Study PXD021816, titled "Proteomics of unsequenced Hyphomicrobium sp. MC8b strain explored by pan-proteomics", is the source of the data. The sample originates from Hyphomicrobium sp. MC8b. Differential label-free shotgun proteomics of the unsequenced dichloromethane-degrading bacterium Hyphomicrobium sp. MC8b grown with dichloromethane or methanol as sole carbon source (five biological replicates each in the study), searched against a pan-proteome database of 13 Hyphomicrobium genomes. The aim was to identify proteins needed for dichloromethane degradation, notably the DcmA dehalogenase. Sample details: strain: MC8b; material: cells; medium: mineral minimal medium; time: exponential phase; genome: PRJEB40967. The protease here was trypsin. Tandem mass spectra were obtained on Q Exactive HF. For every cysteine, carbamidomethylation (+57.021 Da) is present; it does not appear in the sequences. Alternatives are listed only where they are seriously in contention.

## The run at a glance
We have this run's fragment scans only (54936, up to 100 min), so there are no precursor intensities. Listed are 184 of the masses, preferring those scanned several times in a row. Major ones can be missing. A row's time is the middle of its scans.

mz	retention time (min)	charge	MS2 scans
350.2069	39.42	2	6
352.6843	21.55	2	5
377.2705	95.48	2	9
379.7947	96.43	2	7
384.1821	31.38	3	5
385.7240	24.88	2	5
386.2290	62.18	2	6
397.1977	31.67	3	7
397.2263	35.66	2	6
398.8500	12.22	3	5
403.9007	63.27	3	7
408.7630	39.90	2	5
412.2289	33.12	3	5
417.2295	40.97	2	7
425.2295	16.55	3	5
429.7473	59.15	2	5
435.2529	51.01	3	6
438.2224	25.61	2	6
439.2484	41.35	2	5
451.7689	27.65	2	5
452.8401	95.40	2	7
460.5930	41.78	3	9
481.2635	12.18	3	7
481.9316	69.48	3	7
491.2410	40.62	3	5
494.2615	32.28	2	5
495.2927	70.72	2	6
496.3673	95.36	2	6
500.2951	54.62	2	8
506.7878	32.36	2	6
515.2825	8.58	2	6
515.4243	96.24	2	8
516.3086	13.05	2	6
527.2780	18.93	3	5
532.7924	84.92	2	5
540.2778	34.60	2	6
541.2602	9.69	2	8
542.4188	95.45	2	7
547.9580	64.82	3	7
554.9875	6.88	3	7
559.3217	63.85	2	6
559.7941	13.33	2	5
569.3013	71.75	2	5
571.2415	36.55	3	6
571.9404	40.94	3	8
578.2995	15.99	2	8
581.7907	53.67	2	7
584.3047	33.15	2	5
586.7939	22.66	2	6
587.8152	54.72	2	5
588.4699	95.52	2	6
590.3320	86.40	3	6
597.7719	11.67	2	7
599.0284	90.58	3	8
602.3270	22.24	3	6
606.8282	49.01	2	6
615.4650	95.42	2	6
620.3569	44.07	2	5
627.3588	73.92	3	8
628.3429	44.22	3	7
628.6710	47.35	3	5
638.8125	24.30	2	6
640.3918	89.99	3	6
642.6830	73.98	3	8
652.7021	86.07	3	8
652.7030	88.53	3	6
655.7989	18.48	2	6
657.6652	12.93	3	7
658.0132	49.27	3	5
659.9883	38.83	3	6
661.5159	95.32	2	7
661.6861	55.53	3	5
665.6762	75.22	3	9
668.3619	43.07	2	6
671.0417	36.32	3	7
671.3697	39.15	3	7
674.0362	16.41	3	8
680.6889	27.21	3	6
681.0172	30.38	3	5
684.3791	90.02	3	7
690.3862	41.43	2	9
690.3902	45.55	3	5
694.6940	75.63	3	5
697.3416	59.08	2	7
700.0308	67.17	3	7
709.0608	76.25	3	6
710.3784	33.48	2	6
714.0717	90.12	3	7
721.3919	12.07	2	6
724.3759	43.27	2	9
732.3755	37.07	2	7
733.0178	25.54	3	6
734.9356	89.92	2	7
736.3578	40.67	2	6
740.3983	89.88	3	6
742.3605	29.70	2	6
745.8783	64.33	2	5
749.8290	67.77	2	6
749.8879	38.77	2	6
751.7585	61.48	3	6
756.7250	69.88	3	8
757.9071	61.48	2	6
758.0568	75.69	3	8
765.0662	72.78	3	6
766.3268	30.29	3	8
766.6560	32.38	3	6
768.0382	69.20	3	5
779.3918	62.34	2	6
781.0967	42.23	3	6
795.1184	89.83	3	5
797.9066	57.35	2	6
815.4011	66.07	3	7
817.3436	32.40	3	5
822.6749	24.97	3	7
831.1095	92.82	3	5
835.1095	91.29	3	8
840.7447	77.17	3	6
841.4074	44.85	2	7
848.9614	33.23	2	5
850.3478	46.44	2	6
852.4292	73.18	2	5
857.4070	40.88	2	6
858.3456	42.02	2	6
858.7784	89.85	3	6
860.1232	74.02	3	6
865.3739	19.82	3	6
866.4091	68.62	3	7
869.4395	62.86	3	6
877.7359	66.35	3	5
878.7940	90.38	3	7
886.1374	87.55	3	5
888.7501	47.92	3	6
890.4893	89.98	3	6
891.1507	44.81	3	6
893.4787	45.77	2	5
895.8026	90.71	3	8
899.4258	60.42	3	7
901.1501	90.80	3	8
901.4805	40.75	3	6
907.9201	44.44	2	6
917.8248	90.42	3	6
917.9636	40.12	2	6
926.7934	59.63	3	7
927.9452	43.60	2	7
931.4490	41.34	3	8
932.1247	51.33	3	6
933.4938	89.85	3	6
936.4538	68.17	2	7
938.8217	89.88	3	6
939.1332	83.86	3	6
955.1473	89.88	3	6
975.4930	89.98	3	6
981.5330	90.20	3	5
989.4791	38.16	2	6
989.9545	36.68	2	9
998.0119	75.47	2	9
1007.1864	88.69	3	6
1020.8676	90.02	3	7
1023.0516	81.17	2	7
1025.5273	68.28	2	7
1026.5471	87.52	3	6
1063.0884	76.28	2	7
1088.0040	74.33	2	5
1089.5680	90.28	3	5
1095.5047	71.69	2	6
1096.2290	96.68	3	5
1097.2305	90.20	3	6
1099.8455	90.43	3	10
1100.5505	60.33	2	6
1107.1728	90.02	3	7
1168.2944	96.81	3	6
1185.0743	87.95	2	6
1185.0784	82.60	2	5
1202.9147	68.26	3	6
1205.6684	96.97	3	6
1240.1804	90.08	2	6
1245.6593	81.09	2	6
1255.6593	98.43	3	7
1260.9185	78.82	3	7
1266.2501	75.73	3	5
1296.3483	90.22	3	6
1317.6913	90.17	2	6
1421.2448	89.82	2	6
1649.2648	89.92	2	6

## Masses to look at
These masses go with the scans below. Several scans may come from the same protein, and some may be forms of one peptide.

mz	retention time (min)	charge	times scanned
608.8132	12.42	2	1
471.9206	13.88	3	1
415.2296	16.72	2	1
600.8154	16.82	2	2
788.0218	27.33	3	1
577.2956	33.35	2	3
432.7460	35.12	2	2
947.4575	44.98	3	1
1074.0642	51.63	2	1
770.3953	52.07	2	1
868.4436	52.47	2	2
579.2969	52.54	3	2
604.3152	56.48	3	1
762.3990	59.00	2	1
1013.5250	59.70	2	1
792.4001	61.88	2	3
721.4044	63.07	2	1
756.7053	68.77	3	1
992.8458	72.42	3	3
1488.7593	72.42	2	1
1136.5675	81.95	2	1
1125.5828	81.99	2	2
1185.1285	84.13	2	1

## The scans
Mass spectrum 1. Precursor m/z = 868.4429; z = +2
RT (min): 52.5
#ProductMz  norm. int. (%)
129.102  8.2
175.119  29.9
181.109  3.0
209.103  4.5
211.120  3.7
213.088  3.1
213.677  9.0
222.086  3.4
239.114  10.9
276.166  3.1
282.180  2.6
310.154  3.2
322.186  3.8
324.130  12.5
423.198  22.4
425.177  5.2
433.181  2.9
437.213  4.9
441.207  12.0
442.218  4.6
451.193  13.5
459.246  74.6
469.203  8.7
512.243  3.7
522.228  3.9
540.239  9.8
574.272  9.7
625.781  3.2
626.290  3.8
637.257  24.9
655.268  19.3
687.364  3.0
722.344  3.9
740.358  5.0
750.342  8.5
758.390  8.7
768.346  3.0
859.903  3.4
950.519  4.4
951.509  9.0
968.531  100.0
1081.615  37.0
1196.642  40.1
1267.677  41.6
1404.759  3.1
Marked peaks:
175.119  y_1 +R
322.186  y_2 +F
459.246  y_3 +H
574.272  y_4 +D
758.390  y_6 +AI
968.531  y_8 +PL
1081.615  y_9 +L
1196.642  y_10 +D
1267.677  y_11 +A
469.203  b_4
540.239  b_5 +A
655.268  b_6 +D
768.346  b_7 +L
442.218  y_3-NH3
950.519  y_8-H2O
951.509  y_8-NH3
213.088  b_2-H2O
451.193  b_4-H2O
522.228  b_5-H2O
637.257  b_6-H2O
750.342  b_7-H2O
441.207  a_4
512.243  a_5
740.358  a_7
181.109  int. HA-CO
209.103  int. HA
211.120  int. TH-CO
239.114  int. TH
282.180  int. PLA
324.130  int. HAD
425.177  int. THAD
437.213  int. HADL
Peptide: ETTHADLPLAIDHFR
ID confidence: confident

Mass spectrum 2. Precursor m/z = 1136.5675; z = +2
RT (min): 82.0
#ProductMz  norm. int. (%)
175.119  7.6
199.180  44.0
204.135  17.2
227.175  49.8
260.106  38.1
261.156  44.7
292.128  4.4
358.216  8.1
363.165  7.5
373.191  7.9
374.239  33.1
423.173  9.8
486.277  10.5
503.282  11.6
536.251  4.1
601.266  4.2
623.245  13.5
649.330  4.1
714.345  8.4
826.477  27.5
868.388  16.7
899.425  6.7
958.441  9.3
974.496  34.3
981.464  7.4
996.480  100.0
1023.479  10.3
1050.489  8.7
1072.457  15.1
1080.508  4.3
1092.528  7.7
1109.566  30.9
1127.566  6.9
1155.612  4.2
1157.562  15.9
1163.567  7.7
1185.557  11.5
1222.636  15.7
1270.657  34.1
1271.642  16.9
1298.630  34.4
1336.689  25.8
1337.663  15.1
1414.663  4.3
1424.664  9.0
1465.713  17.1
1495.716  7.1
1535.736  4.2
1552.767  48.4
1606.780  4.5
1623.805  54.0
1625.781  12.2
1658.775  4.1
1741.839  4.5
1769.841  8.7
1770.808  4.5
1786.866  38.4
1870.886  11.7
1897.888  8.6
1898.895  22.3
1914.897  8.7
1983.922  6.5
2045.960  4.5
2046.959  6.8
Marked peaks: -
Peptide: unidentified

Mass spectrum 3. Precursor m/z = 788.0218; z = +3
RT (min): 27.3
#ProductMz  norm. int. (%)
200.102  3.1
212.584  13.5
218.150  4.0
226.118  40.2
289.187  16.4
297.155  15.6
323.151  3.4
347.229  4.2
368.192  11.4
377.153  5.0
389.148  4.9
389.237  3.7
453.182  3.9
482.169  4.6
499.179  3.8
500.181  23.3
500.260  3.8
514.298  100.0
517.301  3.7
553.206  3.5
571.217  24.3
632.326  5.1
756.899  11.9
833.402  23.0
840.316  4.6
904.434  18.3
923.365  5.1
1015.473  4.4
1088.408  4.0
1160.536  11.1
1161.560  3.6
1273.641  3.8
Marked peaks:
389.237  y_3 +LEK
517.301  y_4 +Q
632.326  y_5 +D
833.402  y_7 +SN
904.434  y_8 +A
1160.536  y_11 +GAQ
1273.641  y_12 +I
323.151  b_3 +QGH
377.153  b_7++
1015.473  y_9-NH3
Peptide: QGHPM(ox)DATTMIGAQASNDQLEK with an M+3 precursor
ID confidence: unlikely
Also possible: QGHPM(ox)DATTMIGAQ(deam)ASNDQLEK with an M+2 precursor [unlikely]; QGHPMDATTM(ox)IGAQASNDQLEK with an M+3 precursor [unlikely]

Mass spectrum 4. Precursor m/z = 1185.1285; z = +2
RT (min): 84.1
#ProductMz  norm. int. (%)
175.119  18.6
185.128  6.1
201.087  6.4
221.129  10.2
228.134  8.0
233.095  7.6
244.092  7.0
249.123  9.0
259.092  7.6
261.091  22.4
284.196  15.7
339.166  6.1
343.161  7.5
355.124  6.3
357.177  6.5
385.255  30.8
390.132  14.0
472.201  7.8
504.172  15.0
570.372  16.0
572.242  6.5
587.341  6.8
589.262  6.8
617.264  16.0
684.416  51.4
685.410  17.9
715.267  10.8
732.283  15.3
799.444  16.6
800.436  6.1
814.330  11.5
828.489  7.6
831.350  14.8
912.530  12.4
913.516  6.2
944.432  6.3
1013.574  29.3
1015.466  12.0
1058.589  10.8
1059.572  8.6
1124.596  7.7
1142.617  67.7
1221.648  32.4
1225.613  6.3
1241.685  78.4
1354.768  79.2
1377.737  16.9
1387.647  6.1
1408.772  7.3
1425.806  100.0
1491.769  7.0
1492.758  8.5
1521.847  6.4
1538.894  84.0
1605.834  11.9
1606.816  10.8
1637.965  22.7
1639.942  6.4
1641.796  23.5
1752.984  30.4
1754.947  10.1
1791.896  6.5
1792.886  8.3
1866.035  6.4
Marked peaks:
175.119  y_1 +R
385.255  y_3 +PI
570.372  y_5 +GK
684.416  y_6 +N
799.444  y_7 +D
912.530  y_8 +I
1013.574  y_9 +T
1142.617  y_10 +E
1241.685  y_11 +V
1354.768  y_12 +L
1425.806  y_13 +A
1538.894  y_14 +L
1637.965  y_15 +V
1752.984  y_16 +D
261.091  b_2 +ME
390.132  b_3 +E
504.172  b_4 +N
617.264  b_5 +L
732.283  b_6 +D
831.350  b_7 +V
944.432  b_8 +L
1015.466  b_9 +A
1124.596  y_10-H2O
1408.772  y_13-NH3
1521.847  y_14-NH3
715.267  b_6-NH3
814.330  b_7-NH3
233.095  a_2
589.262  a_5
185.128  int. LA
228.134  int. NL
244.092  int. EN
259.092  int. EE
284.196  int. VLA
339.166  int. ENL-H2O
343.161  int. NLD
357.177  int. ENL
472.201  int. ENLD
Peptide: MEENLDVLALVETIDNGKPIR
ID confidence: confident

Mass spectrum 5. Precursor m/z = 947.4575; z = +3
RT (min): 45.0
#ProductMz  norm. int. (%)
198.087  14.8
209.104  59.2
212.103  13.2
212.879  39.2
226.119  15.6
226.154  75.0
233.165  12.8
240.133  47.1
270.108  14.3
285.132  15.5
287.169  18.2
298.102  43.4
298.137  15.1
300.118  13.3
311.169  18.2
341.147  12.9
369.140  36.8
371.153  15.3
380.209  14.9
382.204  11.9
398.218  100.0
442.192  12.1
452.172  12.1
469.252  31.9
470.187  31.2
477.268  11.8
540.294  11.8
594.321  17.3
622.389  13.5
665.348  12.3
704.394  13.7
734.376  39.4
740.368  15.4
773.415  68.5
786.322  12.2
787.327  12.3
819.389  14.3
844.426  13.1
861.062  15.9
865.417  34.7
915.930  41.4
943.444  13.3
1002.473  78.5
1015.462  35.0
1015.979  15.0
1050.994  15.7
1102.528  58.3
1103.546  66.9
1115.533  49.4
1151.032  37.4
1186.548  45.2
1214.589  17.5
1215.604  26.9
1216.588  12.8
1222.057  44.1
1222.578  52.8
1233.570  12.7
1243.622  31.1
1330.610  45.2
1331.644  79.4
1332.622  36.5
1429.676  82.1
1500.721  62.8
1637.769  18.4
Marked peaks:
734.376  y_7
865.417  y_8 +M
1002.473  y_9 +H
1243.622  y_11 +QL
1429.676  y_13 +GE
1500.721  y_14 +A
1637.769  y_15 +H
819.389  y_15++
943.444  y_17++ +FT
1015.462  y_19++ +GS
1050.994  y_20++ +A
1151.032  y_22++ +AE
1186.548  y_23++ +A
1222.057  y_24++ +A
398.218  b_3 +IFH
469.252  b_4 +A
540.294  b_5 +A
740.368  b_7 +AE
1102.528  b_11
380.209  b_3-H2O
233.165  a_2
209.104  int. HA
285.132  int. FH
Peptide: IFHAAAEAGSFTHAGEQLHMSQSAVSR
ID confidence: confident

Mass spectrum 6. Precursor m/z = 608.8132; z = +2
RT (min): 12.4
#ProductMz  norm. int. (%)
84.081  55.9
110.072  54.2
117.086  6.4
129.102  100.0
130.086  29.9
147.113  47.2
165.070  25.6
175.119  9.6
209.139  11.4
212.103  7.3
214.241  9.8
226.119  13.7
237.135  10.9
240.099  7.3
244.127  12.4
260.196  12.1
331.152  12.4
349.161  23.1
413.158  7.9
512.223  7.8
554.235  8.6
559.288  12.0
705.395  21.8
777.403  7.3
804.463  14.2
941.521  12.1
Marked peaks:
147.113  y_1 +K
260.196  y_2 +L
705.395  y_6
804.463  y_7 +V
941.521  y_8 +H
413.158  b_3 +M(ox)QH
512.223  b_4 +V
129.102  y_1-H2O
130.086  y_1-NH3
212.103  b_2-CH4SO
349.161  b_3-CH4SO
84.081  immonium K-NH3
110.072  immonium H
Peptide: M(ox)QHVAMDKLK
ID confidence: confident

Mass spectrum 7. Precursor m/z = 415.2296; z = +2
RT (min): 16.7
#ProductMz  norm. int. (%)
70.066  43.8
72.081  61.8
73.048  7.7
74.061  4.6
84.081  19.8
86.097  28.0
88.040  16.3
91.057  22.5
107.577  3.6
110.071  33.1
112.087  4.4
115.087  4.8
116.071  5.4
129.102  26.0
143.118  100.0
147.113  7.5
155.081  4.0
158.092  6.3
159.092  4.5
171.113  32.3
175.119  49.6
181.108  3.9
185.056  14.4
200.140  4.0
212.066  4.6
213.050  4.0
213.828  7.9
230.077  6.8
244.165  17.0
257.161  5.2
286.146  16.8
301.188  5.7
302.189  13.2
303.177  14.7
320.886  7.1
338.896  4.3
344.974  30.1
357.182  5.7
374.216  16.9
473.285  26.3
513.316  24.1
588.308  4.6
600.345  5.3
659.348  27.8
Marked peaks:
175.119  y_1 +R
303.177  y_3 +AG
374.216  y_4 +A
473.285  y_5 +V
588.308  y_6 +D
659.348  y_7 +A
171.113  b_2 +AV
357.182  b_4 +AD
158.092  y_1-NH3
286.146  y_3-NH3
143.118  a_2
72.081  immonium V
88.040  immonium D
112.087  immonium R-NH3
Peptide: AVADVAAGR
ID confidence: confident

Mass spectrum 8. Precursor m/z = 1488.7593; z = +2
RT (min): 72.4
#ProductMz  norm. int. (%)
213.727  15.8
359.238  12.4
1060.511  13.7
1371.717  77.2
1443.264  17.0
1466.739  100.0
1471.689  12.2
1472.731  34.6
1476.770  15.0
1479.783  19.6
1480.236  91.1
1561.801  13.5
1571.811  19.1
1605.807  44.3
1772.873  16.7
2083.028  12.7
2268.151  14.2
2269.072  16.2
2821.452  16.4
Marked peaks:
359.238  y_3 +IAR
1060.511  y_9
1371.717  y_12 +PIT
1472.731  y_13 +T
1571.811  y_14 +V
1772.873  y_16 +SN
2083.028  y_18 +YF
2268.151  y_20 +GQ
1605.807  b_14
1479.783  p-H2O++
1480.236  p-NH3++
Peptide: WVAPVRGQYFSNVTPITGQQVCEIAR
ID confidence: probable

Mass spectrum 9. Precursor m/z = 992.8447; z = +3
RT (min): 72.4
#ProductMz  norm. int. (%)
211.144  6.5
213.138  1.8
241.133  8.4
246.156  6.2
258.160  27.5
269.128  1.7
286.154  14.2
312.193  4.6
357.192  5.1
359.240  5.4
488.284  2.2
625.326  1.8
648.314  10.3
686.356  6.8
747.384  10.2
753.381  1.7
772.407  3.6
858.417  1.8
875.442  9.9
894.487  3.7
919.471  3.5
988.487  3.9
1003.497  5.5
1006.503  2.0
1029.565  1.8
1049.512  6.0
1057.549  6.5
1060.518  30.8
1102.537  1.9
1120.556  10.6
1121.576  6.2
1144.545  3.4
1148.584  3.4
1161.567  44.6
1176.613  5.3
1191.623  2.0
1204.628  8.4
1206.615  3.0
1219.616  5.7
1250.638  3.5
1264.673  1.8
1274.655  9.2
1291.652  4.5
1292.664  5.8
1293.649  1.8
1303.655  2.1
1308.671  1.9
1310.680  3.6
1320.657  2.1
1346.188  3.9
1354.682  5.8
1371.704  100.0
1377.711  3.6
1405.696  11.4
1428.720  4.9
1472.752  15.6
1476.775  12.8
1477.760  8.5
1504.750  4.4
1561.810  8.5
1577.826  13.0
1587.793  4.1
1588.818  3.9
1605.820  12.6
Same neutral mass as scan 8, in a different charge state and at about the same time. The peaks in common include scan 8's b_14, y_3, y_9, y_12 and y_13.
Marked peaks:
246.156  y_2 +AR
359.240  y_3 +I
488.284  y_4 +E
648.314  y_5 +C
747.384  y_6 +V
875.442  y_7 +Q
1003.497  y_8 +Q
1060.518  y_9 +G
1161.567  y_10 +T
1274.655  y_11 +I
1371.704  y_12 +P
686.356  y_12++
1472.752  y_13 +T
1310.680  y_23++
1346.188  y_24++ +A
286.154  b_2 +WV
357.192  b_3 +A
894.487  b_8
1057.549  b_9 +Y
1204.628  b_10 +F
1291.652  b_11 +S
1405.696  b_12 +N
1504.750  b_13 +V
1605.820  b_14 +T
858.417  y_7-NH3
1144.545  y_10-NH3
1354.682  y_12-NH3
1587.793  b_14-H2O
258.160  a_2
1029.565  a_9
1377.711  a_12
1476.775  a_13
1577.826  a_14
211.144  int. PI
312.193  int. TPI
625.326  int. PITGQQ
1292.664  b_11 13C
Peptide: WVAPVRGQYFSNVTPITGQQVCEIAR
ID confidence: confident

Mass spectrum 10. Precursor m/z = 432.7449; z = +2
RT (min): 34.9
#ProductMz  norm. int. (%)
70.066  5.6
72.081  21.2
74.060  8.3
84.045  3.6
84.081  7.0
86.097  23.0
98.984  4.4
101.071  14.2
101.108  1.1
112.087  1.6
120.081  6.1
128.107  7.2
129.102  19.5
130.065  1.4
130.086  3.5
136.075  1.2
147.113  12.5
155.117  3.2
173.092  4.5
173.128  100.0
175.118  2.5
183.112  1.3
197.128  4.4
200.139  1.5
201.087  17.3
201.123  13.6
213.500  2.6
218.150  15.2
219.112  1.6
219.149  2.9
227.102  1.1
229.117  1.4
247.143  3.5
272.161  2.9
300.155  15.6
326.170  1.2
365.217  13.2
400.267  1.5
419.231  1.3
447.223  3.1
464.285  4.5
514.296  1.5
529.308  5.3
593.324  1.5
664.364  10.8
Marked peaks:
147.113  y_1 +K
218.150  y_2 +A
365.217  y_3 +F
464.285  y_4 +V
593.324  y_5 +E
664.364  y_6 +A
201.123  b_2 +TV
272.161  b_3 +A
129.102  y_1-H2O
130.086  y_1-NH3
200.139  y_2-H2O
183.112  b_2-H2O
74.060  a_1
173.128  a_2
173.092  int. AE-CO
201.087  int. AE
219.112  int. FA
219.149  int. VF-CO
229.117  int. EV
247.143  int. VF
300.155  int. VAE
447.223  int. AEVF
72.081  immonium V
84.045  immonium E-H2O
84.081  immonium K-NH3
101.108  immonium K
120.081  immonium F
Peptide: TVAEVFAK
ID confidence: confident

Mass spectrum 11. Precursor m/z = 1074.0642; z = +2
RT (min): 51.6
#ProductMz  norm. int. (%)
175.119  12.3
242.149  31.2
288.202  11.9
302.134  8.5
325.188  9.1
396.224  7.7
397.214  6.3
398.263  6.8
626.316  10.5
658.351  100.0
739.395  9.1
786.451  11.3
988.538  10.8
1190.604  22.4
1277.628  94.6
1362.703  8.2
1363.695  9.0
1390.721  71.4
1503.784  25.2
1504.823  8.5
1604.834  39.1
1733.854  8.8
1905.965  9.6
Marked peaks: -
Peptide: no reliable match

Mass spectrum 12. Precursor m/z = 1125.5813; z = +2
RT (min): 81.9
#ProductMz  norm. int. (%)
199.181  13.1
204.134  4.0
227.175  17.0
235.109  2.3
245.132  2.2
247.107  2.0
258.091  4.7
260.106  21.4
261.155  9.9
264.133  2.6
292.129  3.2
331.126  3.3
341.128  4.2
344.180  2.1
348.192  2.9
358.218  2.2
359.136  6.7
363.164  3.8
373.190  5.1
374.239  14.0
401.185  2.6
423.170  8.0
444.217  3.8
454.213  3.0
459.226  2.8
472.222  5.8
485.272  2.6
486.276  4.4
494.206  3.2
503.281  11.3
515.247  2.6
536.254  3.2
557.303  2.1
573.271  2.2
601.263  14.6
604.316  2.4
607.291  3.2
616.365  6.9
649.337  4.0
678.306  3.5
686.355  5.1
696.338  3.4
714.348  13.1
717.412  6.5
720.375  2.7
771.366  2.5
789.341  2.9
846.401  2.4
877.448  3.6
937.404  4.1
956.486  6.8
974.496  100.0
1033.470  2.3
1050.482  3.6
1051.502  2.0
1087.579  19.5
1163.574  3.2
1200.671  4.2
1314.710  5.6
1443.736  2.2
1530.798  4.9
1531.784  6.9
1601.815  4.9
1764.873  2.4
Marked peaks:
204.134  y_2 +GK
261.155  y_3 +G
374.239  y_4 +L
503.281  y_5 +E
616.365  y_6 +L
717.412  y_7 +T
877.448  y_8 +C
974.496  y_9 +P
1087.579  y_10 +I
1200.671  y_11 +I
1314.710  y_12 +N
1443.736  y_13 +E
1530.798  y_14 +S
1601.815  y_15 +A
1764.873  y_16 +Y
227.175  b_2 +LI
358.218  b_3 +M
486.276  b_4 +Q
649.337  b_5 +Y
720.375  b_6 +A
1050.482  b_9 +SEN
1163.574  b_10 +I
485.272  y_5-H2O
956.486  y_9-H2O
1033.470  b_9-NH3
199.181  a_2
235.109  int. YA
245.132  int. IM
258.091  int. PC
260.106  int. MQ
264.133  int. QY-CO
292.129  int. QY
331.126  int. SEN
341.128  int. PCT-H2O
344.180  int. TLE
359.136  int. PCT
363.164  int. QYA
373.190  int. IMQ
423.170  int. MQY
472.222  int. IPCT
494.206  int. MQYA
536.254  int. IMQY
601.263  int. PCTLE
714.348  int. PCTLEL
Peptide: LIMQYASENIIPCTLELGGK
ID confidence: confident

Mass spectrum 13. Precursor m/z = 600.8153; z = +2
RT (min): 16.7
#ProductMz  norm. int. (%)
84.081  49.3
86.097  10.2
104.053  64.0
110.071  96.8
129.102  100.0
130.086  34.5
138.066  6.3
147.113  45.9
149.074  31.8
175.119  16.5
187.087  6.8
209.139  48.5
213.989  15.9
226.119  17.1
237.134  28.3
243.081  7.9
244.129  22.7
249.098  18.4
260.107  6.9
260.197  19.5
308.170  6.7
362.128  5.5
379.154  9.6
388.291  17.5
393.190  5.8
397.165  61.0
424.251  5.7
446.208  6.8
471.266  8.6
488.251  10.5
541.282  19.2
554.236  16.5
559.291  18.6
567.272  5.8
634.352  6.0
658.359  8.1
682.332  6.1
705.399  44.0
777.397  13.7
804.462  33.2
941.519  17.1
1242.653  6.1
Against scan 6, this peptide measures about 16.00 Da lighter. Recurring here: that scan's y_1, y_2, y_6, y_7 and y_8. Shifted by that mass: scan 6's b_3 to 397.165.
Marked peaks:
147.113  y_1 +K
260.197  y_2 +L
388.291  y_3 +K
634.352  y_5 +MD
705.399  y_6 +A
804.462  y_7 +V
941.519  y_8 +H
471.266  y_8++
260.107  b_2 +MQ
397.165  b_3 +H
567.272  b_5 +VA
129.102  y_1-H2O
130.086  y_1-NH3
243.081  b_2-NH3
379.154  b_3-H2O
209.139  int. HV-CO
237.134  int. HV
244.129  int. DK
308.170  int. HVA
446.208  int. AMDK
488.251  int. MDKL
84.081  immonium K-NH3
86.097  immonium L/I
104.053  immonium M
110.071  immonium H
Peptide: MQHVAMDKLK
ID confidence: confident

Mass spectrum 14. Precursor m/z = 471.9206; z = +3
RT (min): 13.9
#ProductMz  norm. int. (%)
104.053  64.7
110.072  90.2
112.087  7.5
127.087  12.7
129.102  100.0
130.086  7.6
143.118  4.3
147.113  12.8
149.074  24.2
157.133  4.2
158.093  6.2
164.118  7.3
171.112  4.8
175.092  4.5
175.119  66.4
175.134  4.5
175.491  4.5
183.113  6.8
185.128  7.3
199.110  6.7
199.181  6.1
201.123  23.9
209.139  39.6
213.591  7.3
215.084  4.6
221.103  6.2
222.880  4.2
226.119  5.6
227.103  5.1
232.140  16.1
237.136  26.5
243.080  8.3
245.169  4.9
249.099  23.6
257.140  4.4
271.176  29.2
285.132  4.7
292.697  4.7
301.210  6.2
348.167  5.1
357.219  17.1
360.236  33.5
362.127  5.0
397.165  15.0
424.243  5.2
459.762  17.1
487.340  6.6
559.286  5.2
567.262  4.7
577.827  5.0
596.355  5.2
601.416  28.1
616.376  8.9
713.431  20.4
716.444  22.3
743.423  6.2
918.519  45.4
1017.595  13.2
Relative to scan 13, the neutral mass is about 213.12 Da heavier. The peaks in common include that scan's b_3. Moved by the same mass, divided by the ion's charge: that scan's y_1 to 360.236 (y_3 here), y_3 to 601.416 (y_5 here), y_6 to 918.519 (y_8 here), y_7 to 1017.595 (y_9 here), y_8++ to 577.827 (y_10++ here).
Marked peaks:
175.119  y_1 +R
232.140  y_2 +G
360.236  y_3 +K
601.416  y_5 +KL
301.210  y_5++
716.444  y_6 +D
424.243  y_7++ +M
918.519  y_8 +A
459.762  y_8++
1017.595  y_9 +V
577.827  y_10++ +H
397.165  b_3 +MQH
158.093  y_1-NH3
292.697  y_5-NH3++
243.080  b_2-NH3
143.118  int. VA-CO
171.112  int. VA
209.139  int. HV-CO
237.136  int. HV
104.053  immonium M
110.072  immonium H
112.087  immonium R-NH3
Peptide: MQHVAMDKLKGR
ID confidence: confident

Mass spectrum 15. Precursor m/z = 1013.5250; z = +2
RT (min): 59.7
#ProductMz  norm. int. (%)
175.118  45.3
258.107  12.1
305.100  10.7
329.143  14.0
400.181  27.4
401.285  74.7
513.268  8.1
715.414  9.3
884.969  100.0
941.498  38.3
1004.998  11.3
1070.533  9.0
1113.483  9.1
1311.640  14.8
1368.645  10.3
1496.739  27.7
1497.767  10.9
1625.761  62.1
Marked peaks:
175.118  y_1 +R
401.285  y_3 +LI
715.414  y_6 +QAD
941.498  y_8 +PE
1070.533  y_9 +E
884.969  y_15++
258.107  b_3 +AAD
329.143  b_4 +A
400.181  b_5 +A
513.268  b_6 +I
1311.640  b_12
1625.761  b_15 +QAD
1496.739  y_12-NH3
1004.998  p-NH3++
Peptide: AADAAIWTREPEQADLIR
ID confidence: confident

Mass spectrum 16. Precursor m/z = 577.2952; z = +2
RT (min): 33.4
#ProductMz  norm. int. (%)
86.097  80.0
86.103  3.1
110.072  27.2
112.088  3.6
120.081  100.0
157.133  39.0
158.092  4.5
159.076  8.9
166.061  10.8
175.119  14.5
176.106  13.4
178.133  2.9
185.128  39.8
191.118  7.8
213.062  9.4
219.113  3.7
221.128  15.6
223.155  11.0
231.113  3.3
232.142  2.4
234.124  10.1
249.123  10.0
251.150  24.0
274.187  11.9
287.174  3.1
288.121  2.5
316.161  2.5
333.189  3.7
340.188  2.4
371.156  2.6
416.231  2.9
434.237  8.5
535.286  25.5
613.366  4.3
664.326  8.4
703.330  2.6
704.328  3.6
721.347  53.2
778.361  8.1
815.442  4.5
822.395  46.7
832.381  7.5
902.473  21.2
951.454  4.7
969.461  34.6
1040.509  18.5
Marked peaks:
175.119  y_1 +R
232.142  y_2 +G
333.189  y_3 +T
434.237  y_4 +T
535.286  y_5 +T
664.326  y_6 +E
721.347  y_7 +G
822.395  y_8 +T
969.461  y_9 +F
1040.509  y_10 +A
185.128  b_2 +IA
158.092  y_1-NH3
316.161  y_3-NH3
416.231  y_4-H2O
703.330  y_7-H2O
704.328  y_7-NH3
951.454  y_9-H2O
157.133  a_2
159.076  int. TG
191.118  int. AF-CO
219.113  int. AF
221.128  int. FT-CO
231.113  int. FT-H2O
249.123  int. FT
288.121  int. TGE
86.097  immonium L/I
112.088  immonium R-NH3
120.081  immonium F
Peptide: IAFTGETTTGR
ID confidence: confident

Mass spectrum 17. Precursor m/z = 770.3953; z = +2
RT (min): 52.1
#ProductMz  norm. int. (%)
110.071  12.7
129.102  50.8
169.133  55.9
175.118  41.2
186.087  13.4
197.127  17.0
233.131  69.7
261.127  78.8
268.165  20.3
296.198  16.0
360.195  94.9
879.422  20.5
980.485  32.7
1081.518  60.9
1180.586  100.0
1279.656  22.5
Marked peaks:
175.118  y_1 +R
879.422  y_7
980.485  y_8 +T
1081.518  y_9 +T
1180.586  y_10 +V
1279.656  y_11 +V
261.127  b_2 +M(ox)L
360.195  b_3 +V
197.127  b_2-CH4SO
296.198  b_3-CH4SO
233.131  a_2
186.087  int. QG
Peptide: M(ox)LVVTTNEIQGYR
ID confidence: confident

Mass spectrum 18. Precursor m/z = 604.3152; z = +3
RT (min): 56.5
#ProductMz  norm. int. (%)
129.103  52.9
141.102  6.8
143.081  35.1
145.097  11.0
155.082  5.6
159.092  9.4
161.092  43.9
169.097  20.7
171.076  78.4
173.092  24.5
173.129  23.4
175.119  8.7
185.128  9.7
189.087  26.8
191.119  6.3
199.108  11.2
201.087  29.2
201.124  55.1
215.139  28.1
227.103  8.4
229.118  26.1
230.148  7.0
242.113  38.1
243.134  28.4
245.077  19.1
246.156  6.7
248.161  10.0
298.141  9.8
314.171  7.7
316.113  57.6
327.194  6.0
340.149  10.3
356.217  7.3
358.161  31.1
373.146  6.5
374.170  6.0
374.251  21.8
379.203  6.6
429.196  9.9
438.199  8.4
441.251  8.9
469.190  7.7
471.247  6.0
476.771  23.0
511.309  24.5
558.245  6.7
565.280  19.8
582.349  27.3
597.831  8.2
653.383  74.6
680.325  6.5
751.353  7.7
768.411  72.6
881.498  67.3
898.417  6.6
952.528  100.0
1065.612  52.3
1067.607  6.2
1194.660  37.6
Marked peaks:
175.119  y_1 +R
246.156  y_2 +A
374.251  y_3 +K
511.309  y_4 +H
582.349  y_5 +A
653.383  y_6 +A
327.194  y_6++
768.411  y_7 +D
881.498  y_8 +L
441.251  y_8++
952.528  y_9 +A
476.771  y_9++
1065.612  y_10 +L
1194.660  y_11 +E
597.831  y_11++
189.087  b_2 +ST
171.076  b_2-H2O
242.113  b_3-H2O
161.092  a_2
143.081  int. AA
145.097  int. TA-CO
155.082  int. TA-H2O
173.092  int. TA
185.128  int. LA
201.087  int. AE
201.124  int. DI-CO
215.139  int. IE-CO
229.118  int. DI
243.134  int. IE
245.077  int. ED
314.171  int. ELA
316.113  int. AED
340.149  int. EDI-H2O
356.217  int. IEL
358.161  int. EDI
429.196  int. AEDI
471.247  int. DIEL
Peptide: STAEDIELALDAAHKAR
ID confidence: confident

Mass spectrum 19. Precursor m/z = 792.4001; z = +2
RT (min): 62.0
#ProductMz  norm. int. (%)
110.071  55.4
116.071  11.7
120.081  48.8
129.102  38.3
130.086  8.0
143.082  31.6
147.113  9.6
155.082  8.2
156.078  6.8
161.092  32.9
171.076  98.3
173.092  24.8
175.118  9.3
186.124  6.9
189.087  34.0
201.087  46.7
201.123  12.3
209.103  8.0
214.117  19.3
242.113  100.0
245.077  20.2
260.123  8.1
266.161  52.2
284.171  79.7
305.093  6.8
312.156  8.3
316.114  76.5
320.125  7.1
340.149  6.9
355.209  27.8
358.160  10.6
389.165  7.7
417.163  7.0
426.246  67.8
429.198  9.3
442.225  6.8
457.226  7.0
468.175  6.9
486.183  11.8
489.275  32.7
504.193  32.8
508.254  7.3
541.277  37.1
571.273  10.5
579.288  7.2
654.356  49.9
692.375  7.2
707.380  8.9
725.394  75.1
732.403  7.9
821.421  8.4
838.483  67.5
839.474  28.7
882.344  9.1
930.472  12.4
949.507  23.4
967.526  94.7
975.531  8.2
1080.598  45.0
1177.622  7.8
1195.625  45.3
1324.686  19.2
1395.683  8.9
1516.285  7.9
Compared with scan 18, the neutral mass is about 227.14 Da lighter. The peaks in common include scan 18's b_2. Moved by the same mass: that scan's y_3 to 147.113 (y_1 here), y_4 to 284.171 (y_2 here), y_5 to 355.209 (y_3 here), y_6 to 426.246 (y_4 here), y_7 to 541.277 (y_5 here).
Marked peaks:
147.113  y_1 +K
284.171  y_2 +H
355.209  y_3 +A
426.246  y_4 +A
541.277  y_5 +D
654.356  y_6 +L
725.394  y_7 +A
838.483  y_8 +L
967.526  y_9 +E
1080.598  y_10 +I
1195.625  y_11 +D
1324.686  y_12 +E
189.087  b_2 +ST
260.123  b_3 +A
389.165  b_4 +E
504.193  b_5 +D
129.102  y_1-H2O
130.086  y_1-NH3
266.161  y_2-H2O
707.380  y_7-H2O
949.507  y_9-H2O
1177.622  y_11-H2O
171.076  b_2-H2O
242.113  b_3-H2O
486.183  b_5-H2O
161.092  a_2
143.082  int. AA
155.082  int. TA-H2O
173.092  int. TA
201.087  int. AE
209.103  int. AH
245.077  int. ED
316.114  int. AED
340.149  int. EDI-H2O
358.160  int. EDI
417.163  int. TAED
429.198  int. AEDI
110.071  immonium H
Peptide: STAEDIELALDAAHK
ID confidence: confident

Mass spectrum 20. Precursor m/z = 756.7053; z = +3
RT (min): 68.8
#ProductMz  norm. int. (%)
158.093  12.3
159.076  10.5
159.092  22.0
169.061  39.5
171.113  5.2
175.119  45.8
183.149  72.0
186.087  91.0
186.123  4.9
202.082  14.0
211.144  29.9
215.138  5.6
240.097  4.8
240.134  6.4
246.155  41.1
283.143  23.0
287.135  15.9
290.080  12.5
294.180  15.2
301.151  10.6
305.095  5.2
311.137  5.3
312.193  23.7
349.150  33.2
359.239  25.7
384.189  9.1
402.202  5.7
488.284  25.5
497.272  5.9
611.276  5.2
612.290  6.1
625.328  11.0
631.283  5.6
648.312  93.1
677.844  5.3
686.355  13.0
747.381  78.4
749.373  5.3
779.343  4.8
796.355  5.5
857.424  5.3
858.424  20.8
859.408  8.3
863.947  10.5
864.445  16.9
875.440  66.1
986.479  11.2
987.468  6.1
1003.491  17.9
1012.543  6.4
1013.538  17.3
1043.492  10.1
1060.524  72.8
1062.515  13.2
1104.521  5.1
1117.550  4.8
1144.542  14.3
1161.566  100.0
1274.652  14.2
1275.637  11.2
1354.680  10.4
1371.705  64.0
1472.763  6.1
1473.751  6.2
Against scan 8, the neutral mass is about 708.41 Da lighter. The peaks in common include scan 8's y_3, y_9, y_12 and y_13.
Marked peaks:
175.119  y_1 +R
246.155  y_2 +A
359.239  y_3 +I
488.284  y_4 +E
648.312  y_5 +C
747.381  y_6 +V
875.440  y_7 +Q
1003.491  y_8 +Q
1060.524  y_9 +G
1161.566  y_10 +T
1274.652  y_11 +I
1371.705  y_12 +P
686.355  y_12++
1472.763  y_13 +T
186.087  b_2 +GQ
349.150  b_3 +Y
796.355  b_7
631.283  y_5-NH3
857.424  y_7-H2O
986.479  y_8-NH3
1043.492  y_9-NH3
1144.542  y_10-NH3
1354.680  y_12-NH3
677.844  y_12-NH3++
169.061  b_2-NH3
158.093  a_2
159.076  int. TG
183.149  int. PI-CO
202.082  int. SN
211.144  int. PI
215.138  int. IT
283.143  int. YF-CO
287.135  int. TGQ
290.080  int. CE
294.180  int. TPI-H2O
301.151  int. SNV
311.137  int. YF
312.193  int. TPI
497.272  int. PITGQ
625.328  int. PITGQQ
Peptide: GQYFSNVTPITGQQVCEIAR
ID confidence: confident

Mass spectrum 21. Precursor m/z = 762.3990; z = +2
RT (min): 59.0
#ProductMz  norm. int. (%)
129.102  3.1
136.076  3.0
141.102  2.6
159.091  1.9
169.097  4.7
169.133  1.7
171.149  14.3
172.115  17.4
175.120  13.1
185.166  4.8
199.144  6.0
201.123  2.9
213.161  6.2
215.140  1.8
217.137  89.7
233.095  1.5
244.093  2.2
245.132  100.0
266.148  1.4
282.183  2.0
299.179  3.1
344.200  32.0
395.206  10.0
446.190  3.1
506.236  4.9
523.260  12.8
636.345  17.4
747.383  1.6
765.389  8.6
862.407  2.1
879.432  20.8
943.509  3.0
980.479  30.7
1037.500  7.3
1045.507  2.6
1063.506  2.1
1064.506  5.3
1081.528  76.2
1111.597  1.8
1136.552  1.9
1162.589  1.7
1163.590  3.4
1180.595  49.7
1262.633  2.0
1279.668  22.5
Compared with scan 17, this peptide measures about 15.99 Da lighter. Shared peaks include scan 17's y_1, y_7, y_8, y_9, y_10 and y_11. Shifted by that mass: scan 17's b_2 to 245.132, b_3 to 344.200.
Marked peaks:
175.120  y_1 +R
395.206  y_3 +GY
523.260  y_4 +Q
636.345  y_5 +I
765.389  y_6 +E
879.432  y_7 +N
980.479  y_8 +T
1081.528  y_9 +T
1180.595  y_10 +V
1279.668  y_11 +V
245.132  b_2 +ML
344.200  b_3 +V
506.236  y_4-NH3
747.383  y_6-H2O
862.407  y_7-NH3
1064.506  y_9-NH3
1162.589  y_10-H2O
1262.633  y_11-NH3
217.137  a_2
171.149  int. VV-CO
185.166  int. LV-CO
199.144  int. VV
201.123  int. VT
213.161  int. LV
244.093  int. NE
446.190  int. TTNE
136.076  immonium Y
Peptide: MLVVTTNEIQGYR
ID confidence: confident

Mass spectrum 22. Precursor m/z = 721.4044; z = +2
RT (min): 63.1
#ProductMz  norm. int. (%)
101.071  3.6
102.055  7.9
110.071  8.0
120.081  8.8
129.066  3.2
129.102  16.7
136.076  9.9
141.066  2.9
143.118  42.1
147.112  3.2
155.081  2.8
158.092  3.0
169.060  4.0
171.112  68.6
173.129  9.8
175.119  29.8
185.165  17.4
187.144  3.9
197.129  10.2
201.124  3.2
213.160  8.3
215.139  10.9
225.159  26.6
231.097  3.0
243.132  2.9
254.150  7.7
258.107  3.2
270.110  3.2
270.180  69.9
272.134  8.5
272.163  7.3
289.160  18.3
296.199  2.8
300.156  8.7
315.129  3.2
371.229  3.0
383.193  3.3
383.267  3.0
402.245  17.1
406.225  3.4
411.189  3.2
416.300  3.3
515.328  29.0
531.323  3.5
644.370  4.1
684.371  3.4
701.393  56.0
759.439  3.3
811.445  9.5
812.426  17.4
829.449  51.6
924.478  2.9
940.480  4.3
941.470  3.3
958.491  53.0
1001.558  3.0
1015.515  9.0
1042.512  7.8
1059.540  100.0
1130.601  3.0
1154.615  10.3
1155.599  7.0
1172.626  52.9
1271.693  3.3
Marked peaks:
175.119  y_1 +R
289.160  y_2 +N
402.245  y_3 +L
515.328  y_4 +L
644.370  y_5 +E
701.393  y_6 +G
829.449  y_7 +Q
958.491  y_8 +E
1059.540  y_9 +T
1172.626  y_10 +L
1271.693  y_11 +V
171.112  b_2 +GL
270.180  b_3 +V
383.267  b_4 +L
158.092  y_1-NH3
272.134  y_2-NH3
684.371  y_6-NH3
811.445  y_7-H2O
812.426  y_7-NH3
406.225  y_7-H2O++
940.480  y_8-H2O
941.470  y_8-NH3
1042.512  y_9-NH3
1154.615  y_10-H2O
1155.599  y_10-NH3
143.118  a_2
185.165  int. LV-CO
187.144  int. LT-CO
197.129  int. LT-H2O
213.160  int. LV
215.139  int. LT
231.097  int. TE
243.132  int. EL
258.107  int. EQ
300.156  int. GEL
315.129  int. EQG
101.071  immonium Q
102.055  immonium E
Peptide: GLVLTEQGELLNR
ID confidence: confident

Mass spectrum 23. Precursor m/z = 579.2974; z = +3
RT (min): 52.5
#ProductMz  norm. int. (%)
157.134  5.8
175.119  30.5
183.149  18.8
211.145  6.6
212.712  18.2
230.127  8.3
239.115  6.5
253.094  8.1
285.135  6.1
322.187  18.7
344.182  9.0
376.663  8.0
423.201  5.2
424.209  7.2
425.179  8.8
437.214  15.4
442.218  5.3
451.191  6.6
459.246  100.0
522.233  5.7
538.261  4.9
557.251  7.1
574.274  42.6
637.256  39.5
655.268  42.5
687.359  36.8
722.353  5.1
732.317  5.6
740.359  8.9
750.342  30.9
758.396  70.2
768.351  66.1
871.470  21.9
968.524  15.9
The same neutral mass as scan 1, at another charge and at about the same time. Recurring here: that scan's b_6, b_7, y_1, y_2, y_3, y_4, y_6 and y_8.
Marked peaks:
175.119  y_1 +R
322.187  y_2 +F
459.246  y_3 +H
230.127  y_3++
574.274  y_4 +D
687.359  y_5 +I
344.182  y_5++
758.396  y_6 +A
968.524  y_8 +PL
655.268  b_6
768.351  b_7 +L
442.218  y_3-NH3
557.251  y_4-NH3
451.191  b_4-H2O
522.233  b_5-H2O
637.256  b_6-H2O
750.342  b_7-H2O
740.359  a_7
183.149  int. LP-CO
211.145  int. LP
239.115  int. TH
253.094  int. DH
285.135  int. HF
425.179  int. THAD
437.214  int. HADL
Peptide: ETTHADLPLAIDHFR
ID confidence: confident

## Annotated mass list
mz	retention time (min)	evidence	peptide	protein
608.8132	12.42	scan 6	M(ox)QHVAMDKLK	Aldehyde dehydrogenase (A0A1I7MV16)
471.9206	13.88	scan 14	MQHVAMDKLKGR	Aldehyde dehydrogenase (A0A1I7MV16)
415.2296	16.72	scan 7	AVADVAAGR	pdxA
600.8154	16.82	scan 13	MQHVAMDKLK	Aldehyde dehydrogenase (A0A1I7MV16)
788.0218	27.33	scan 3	QGHPM(ox)DATTMIGAQASNDQLEK with an M+3 precursor (only a guess)	a variant or close relative of Aldehyde dehydrogenase (A0A1I7MV16), if the peptide is right
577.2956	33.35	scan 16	IAFTGETTTGR	Aldehyde dehydrogenase (A0A1I7MV16)
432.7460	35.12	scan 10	TVAEVFAK	DNA-binding transcriptional regulator, LysR family (A0A1I7NT43)
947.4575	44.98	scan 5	IFHAAAEAGSFTHAGEQLHMSQSAVSR	DNA-binding transcriptional regulator, LysR family (A0A1I7NT43)
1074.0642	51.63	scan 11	unknown	-
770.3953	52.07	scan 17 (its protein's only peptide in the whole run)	M(ox)LVVTTNEIQGYR	UPF0145 protein HYPDE_32738 (N0BDK8) (rests on one peptide)
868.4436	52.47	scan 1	ETTHADLPLAIDHFR	Aldehyde dehydrogenase (A0A1I7MV16)
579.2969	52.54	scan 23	ETTHADLPLAIDHFR	Aldehyde dehydrogenase (A0A1I7MV16)
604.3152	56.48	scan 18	STAEDIELALDAAHKAR	Aldehyde dehydrogenase (A0A1I7MV16)
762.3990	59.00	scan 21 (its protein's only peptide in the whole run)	MLVVTTNEIQGYR	UPF0145 protein HYPDE_32738 (N0BDK8) (rests on one peptide)
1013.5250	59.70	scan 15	AADAAIWTREPEQADLIR	DNA-binding transcriptional regulator, LysR family (A0A1I7NT43)
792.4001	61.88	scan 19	STAEDIELALDAAHK	Aldehyde dehydrogenase (A0A1I7MV16)
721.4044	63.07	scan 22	GLVLTEQGELLNR	DNA-binding transcriptional regulator, LysR family (A0A1I7NT43)
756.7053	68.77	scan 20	GQYFSNVTPITGQQVCEIAR	Aldehyde dehydrogenase (A0A1I7MV16)
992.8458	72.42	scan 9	WVAPVRGQYFSNVTPITGQQVCEIAR	Aldehyde dehydrogenase (A0A1I7MV16)
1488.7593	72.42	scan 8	WVAPVRGQYFSNVTPITGQQVCEIAR	Aldehyde dehydrogenase (A0A1I7MV16)
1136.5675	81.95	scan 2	unknown	-
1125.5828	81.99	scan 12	LIMQYASENIIPCTLELGGK	Aldehyde dehydrogenase (A0A1I7MV16)
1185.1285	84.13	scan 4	MEENLDVLALVETIDNGKPIR	a variant or close relative of Aldehyde dehydrogenase (A0A1I7MV16)

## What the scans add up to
- Scans 1, 4, 6, 8, 9, 12, 13, 14, 16, 18, 19, 20 and 23: 10 peptides of Aldehyde dehydrogenase (SAMN04488557_0394, A0A1I7MV16, Hyphomicrobium facile) or of its close relatives. Scan 3 may belong here too.
- Scans 5, 10, 15 and 22: 4 peptides of DNA-binding transcriptional regulator, LysR family (SAMN04488557_3368, A0A1I7NT43, Hyphomicrobium facile). These scans cover residues 8-34, 54-74 and 137-154 of its 297 residues.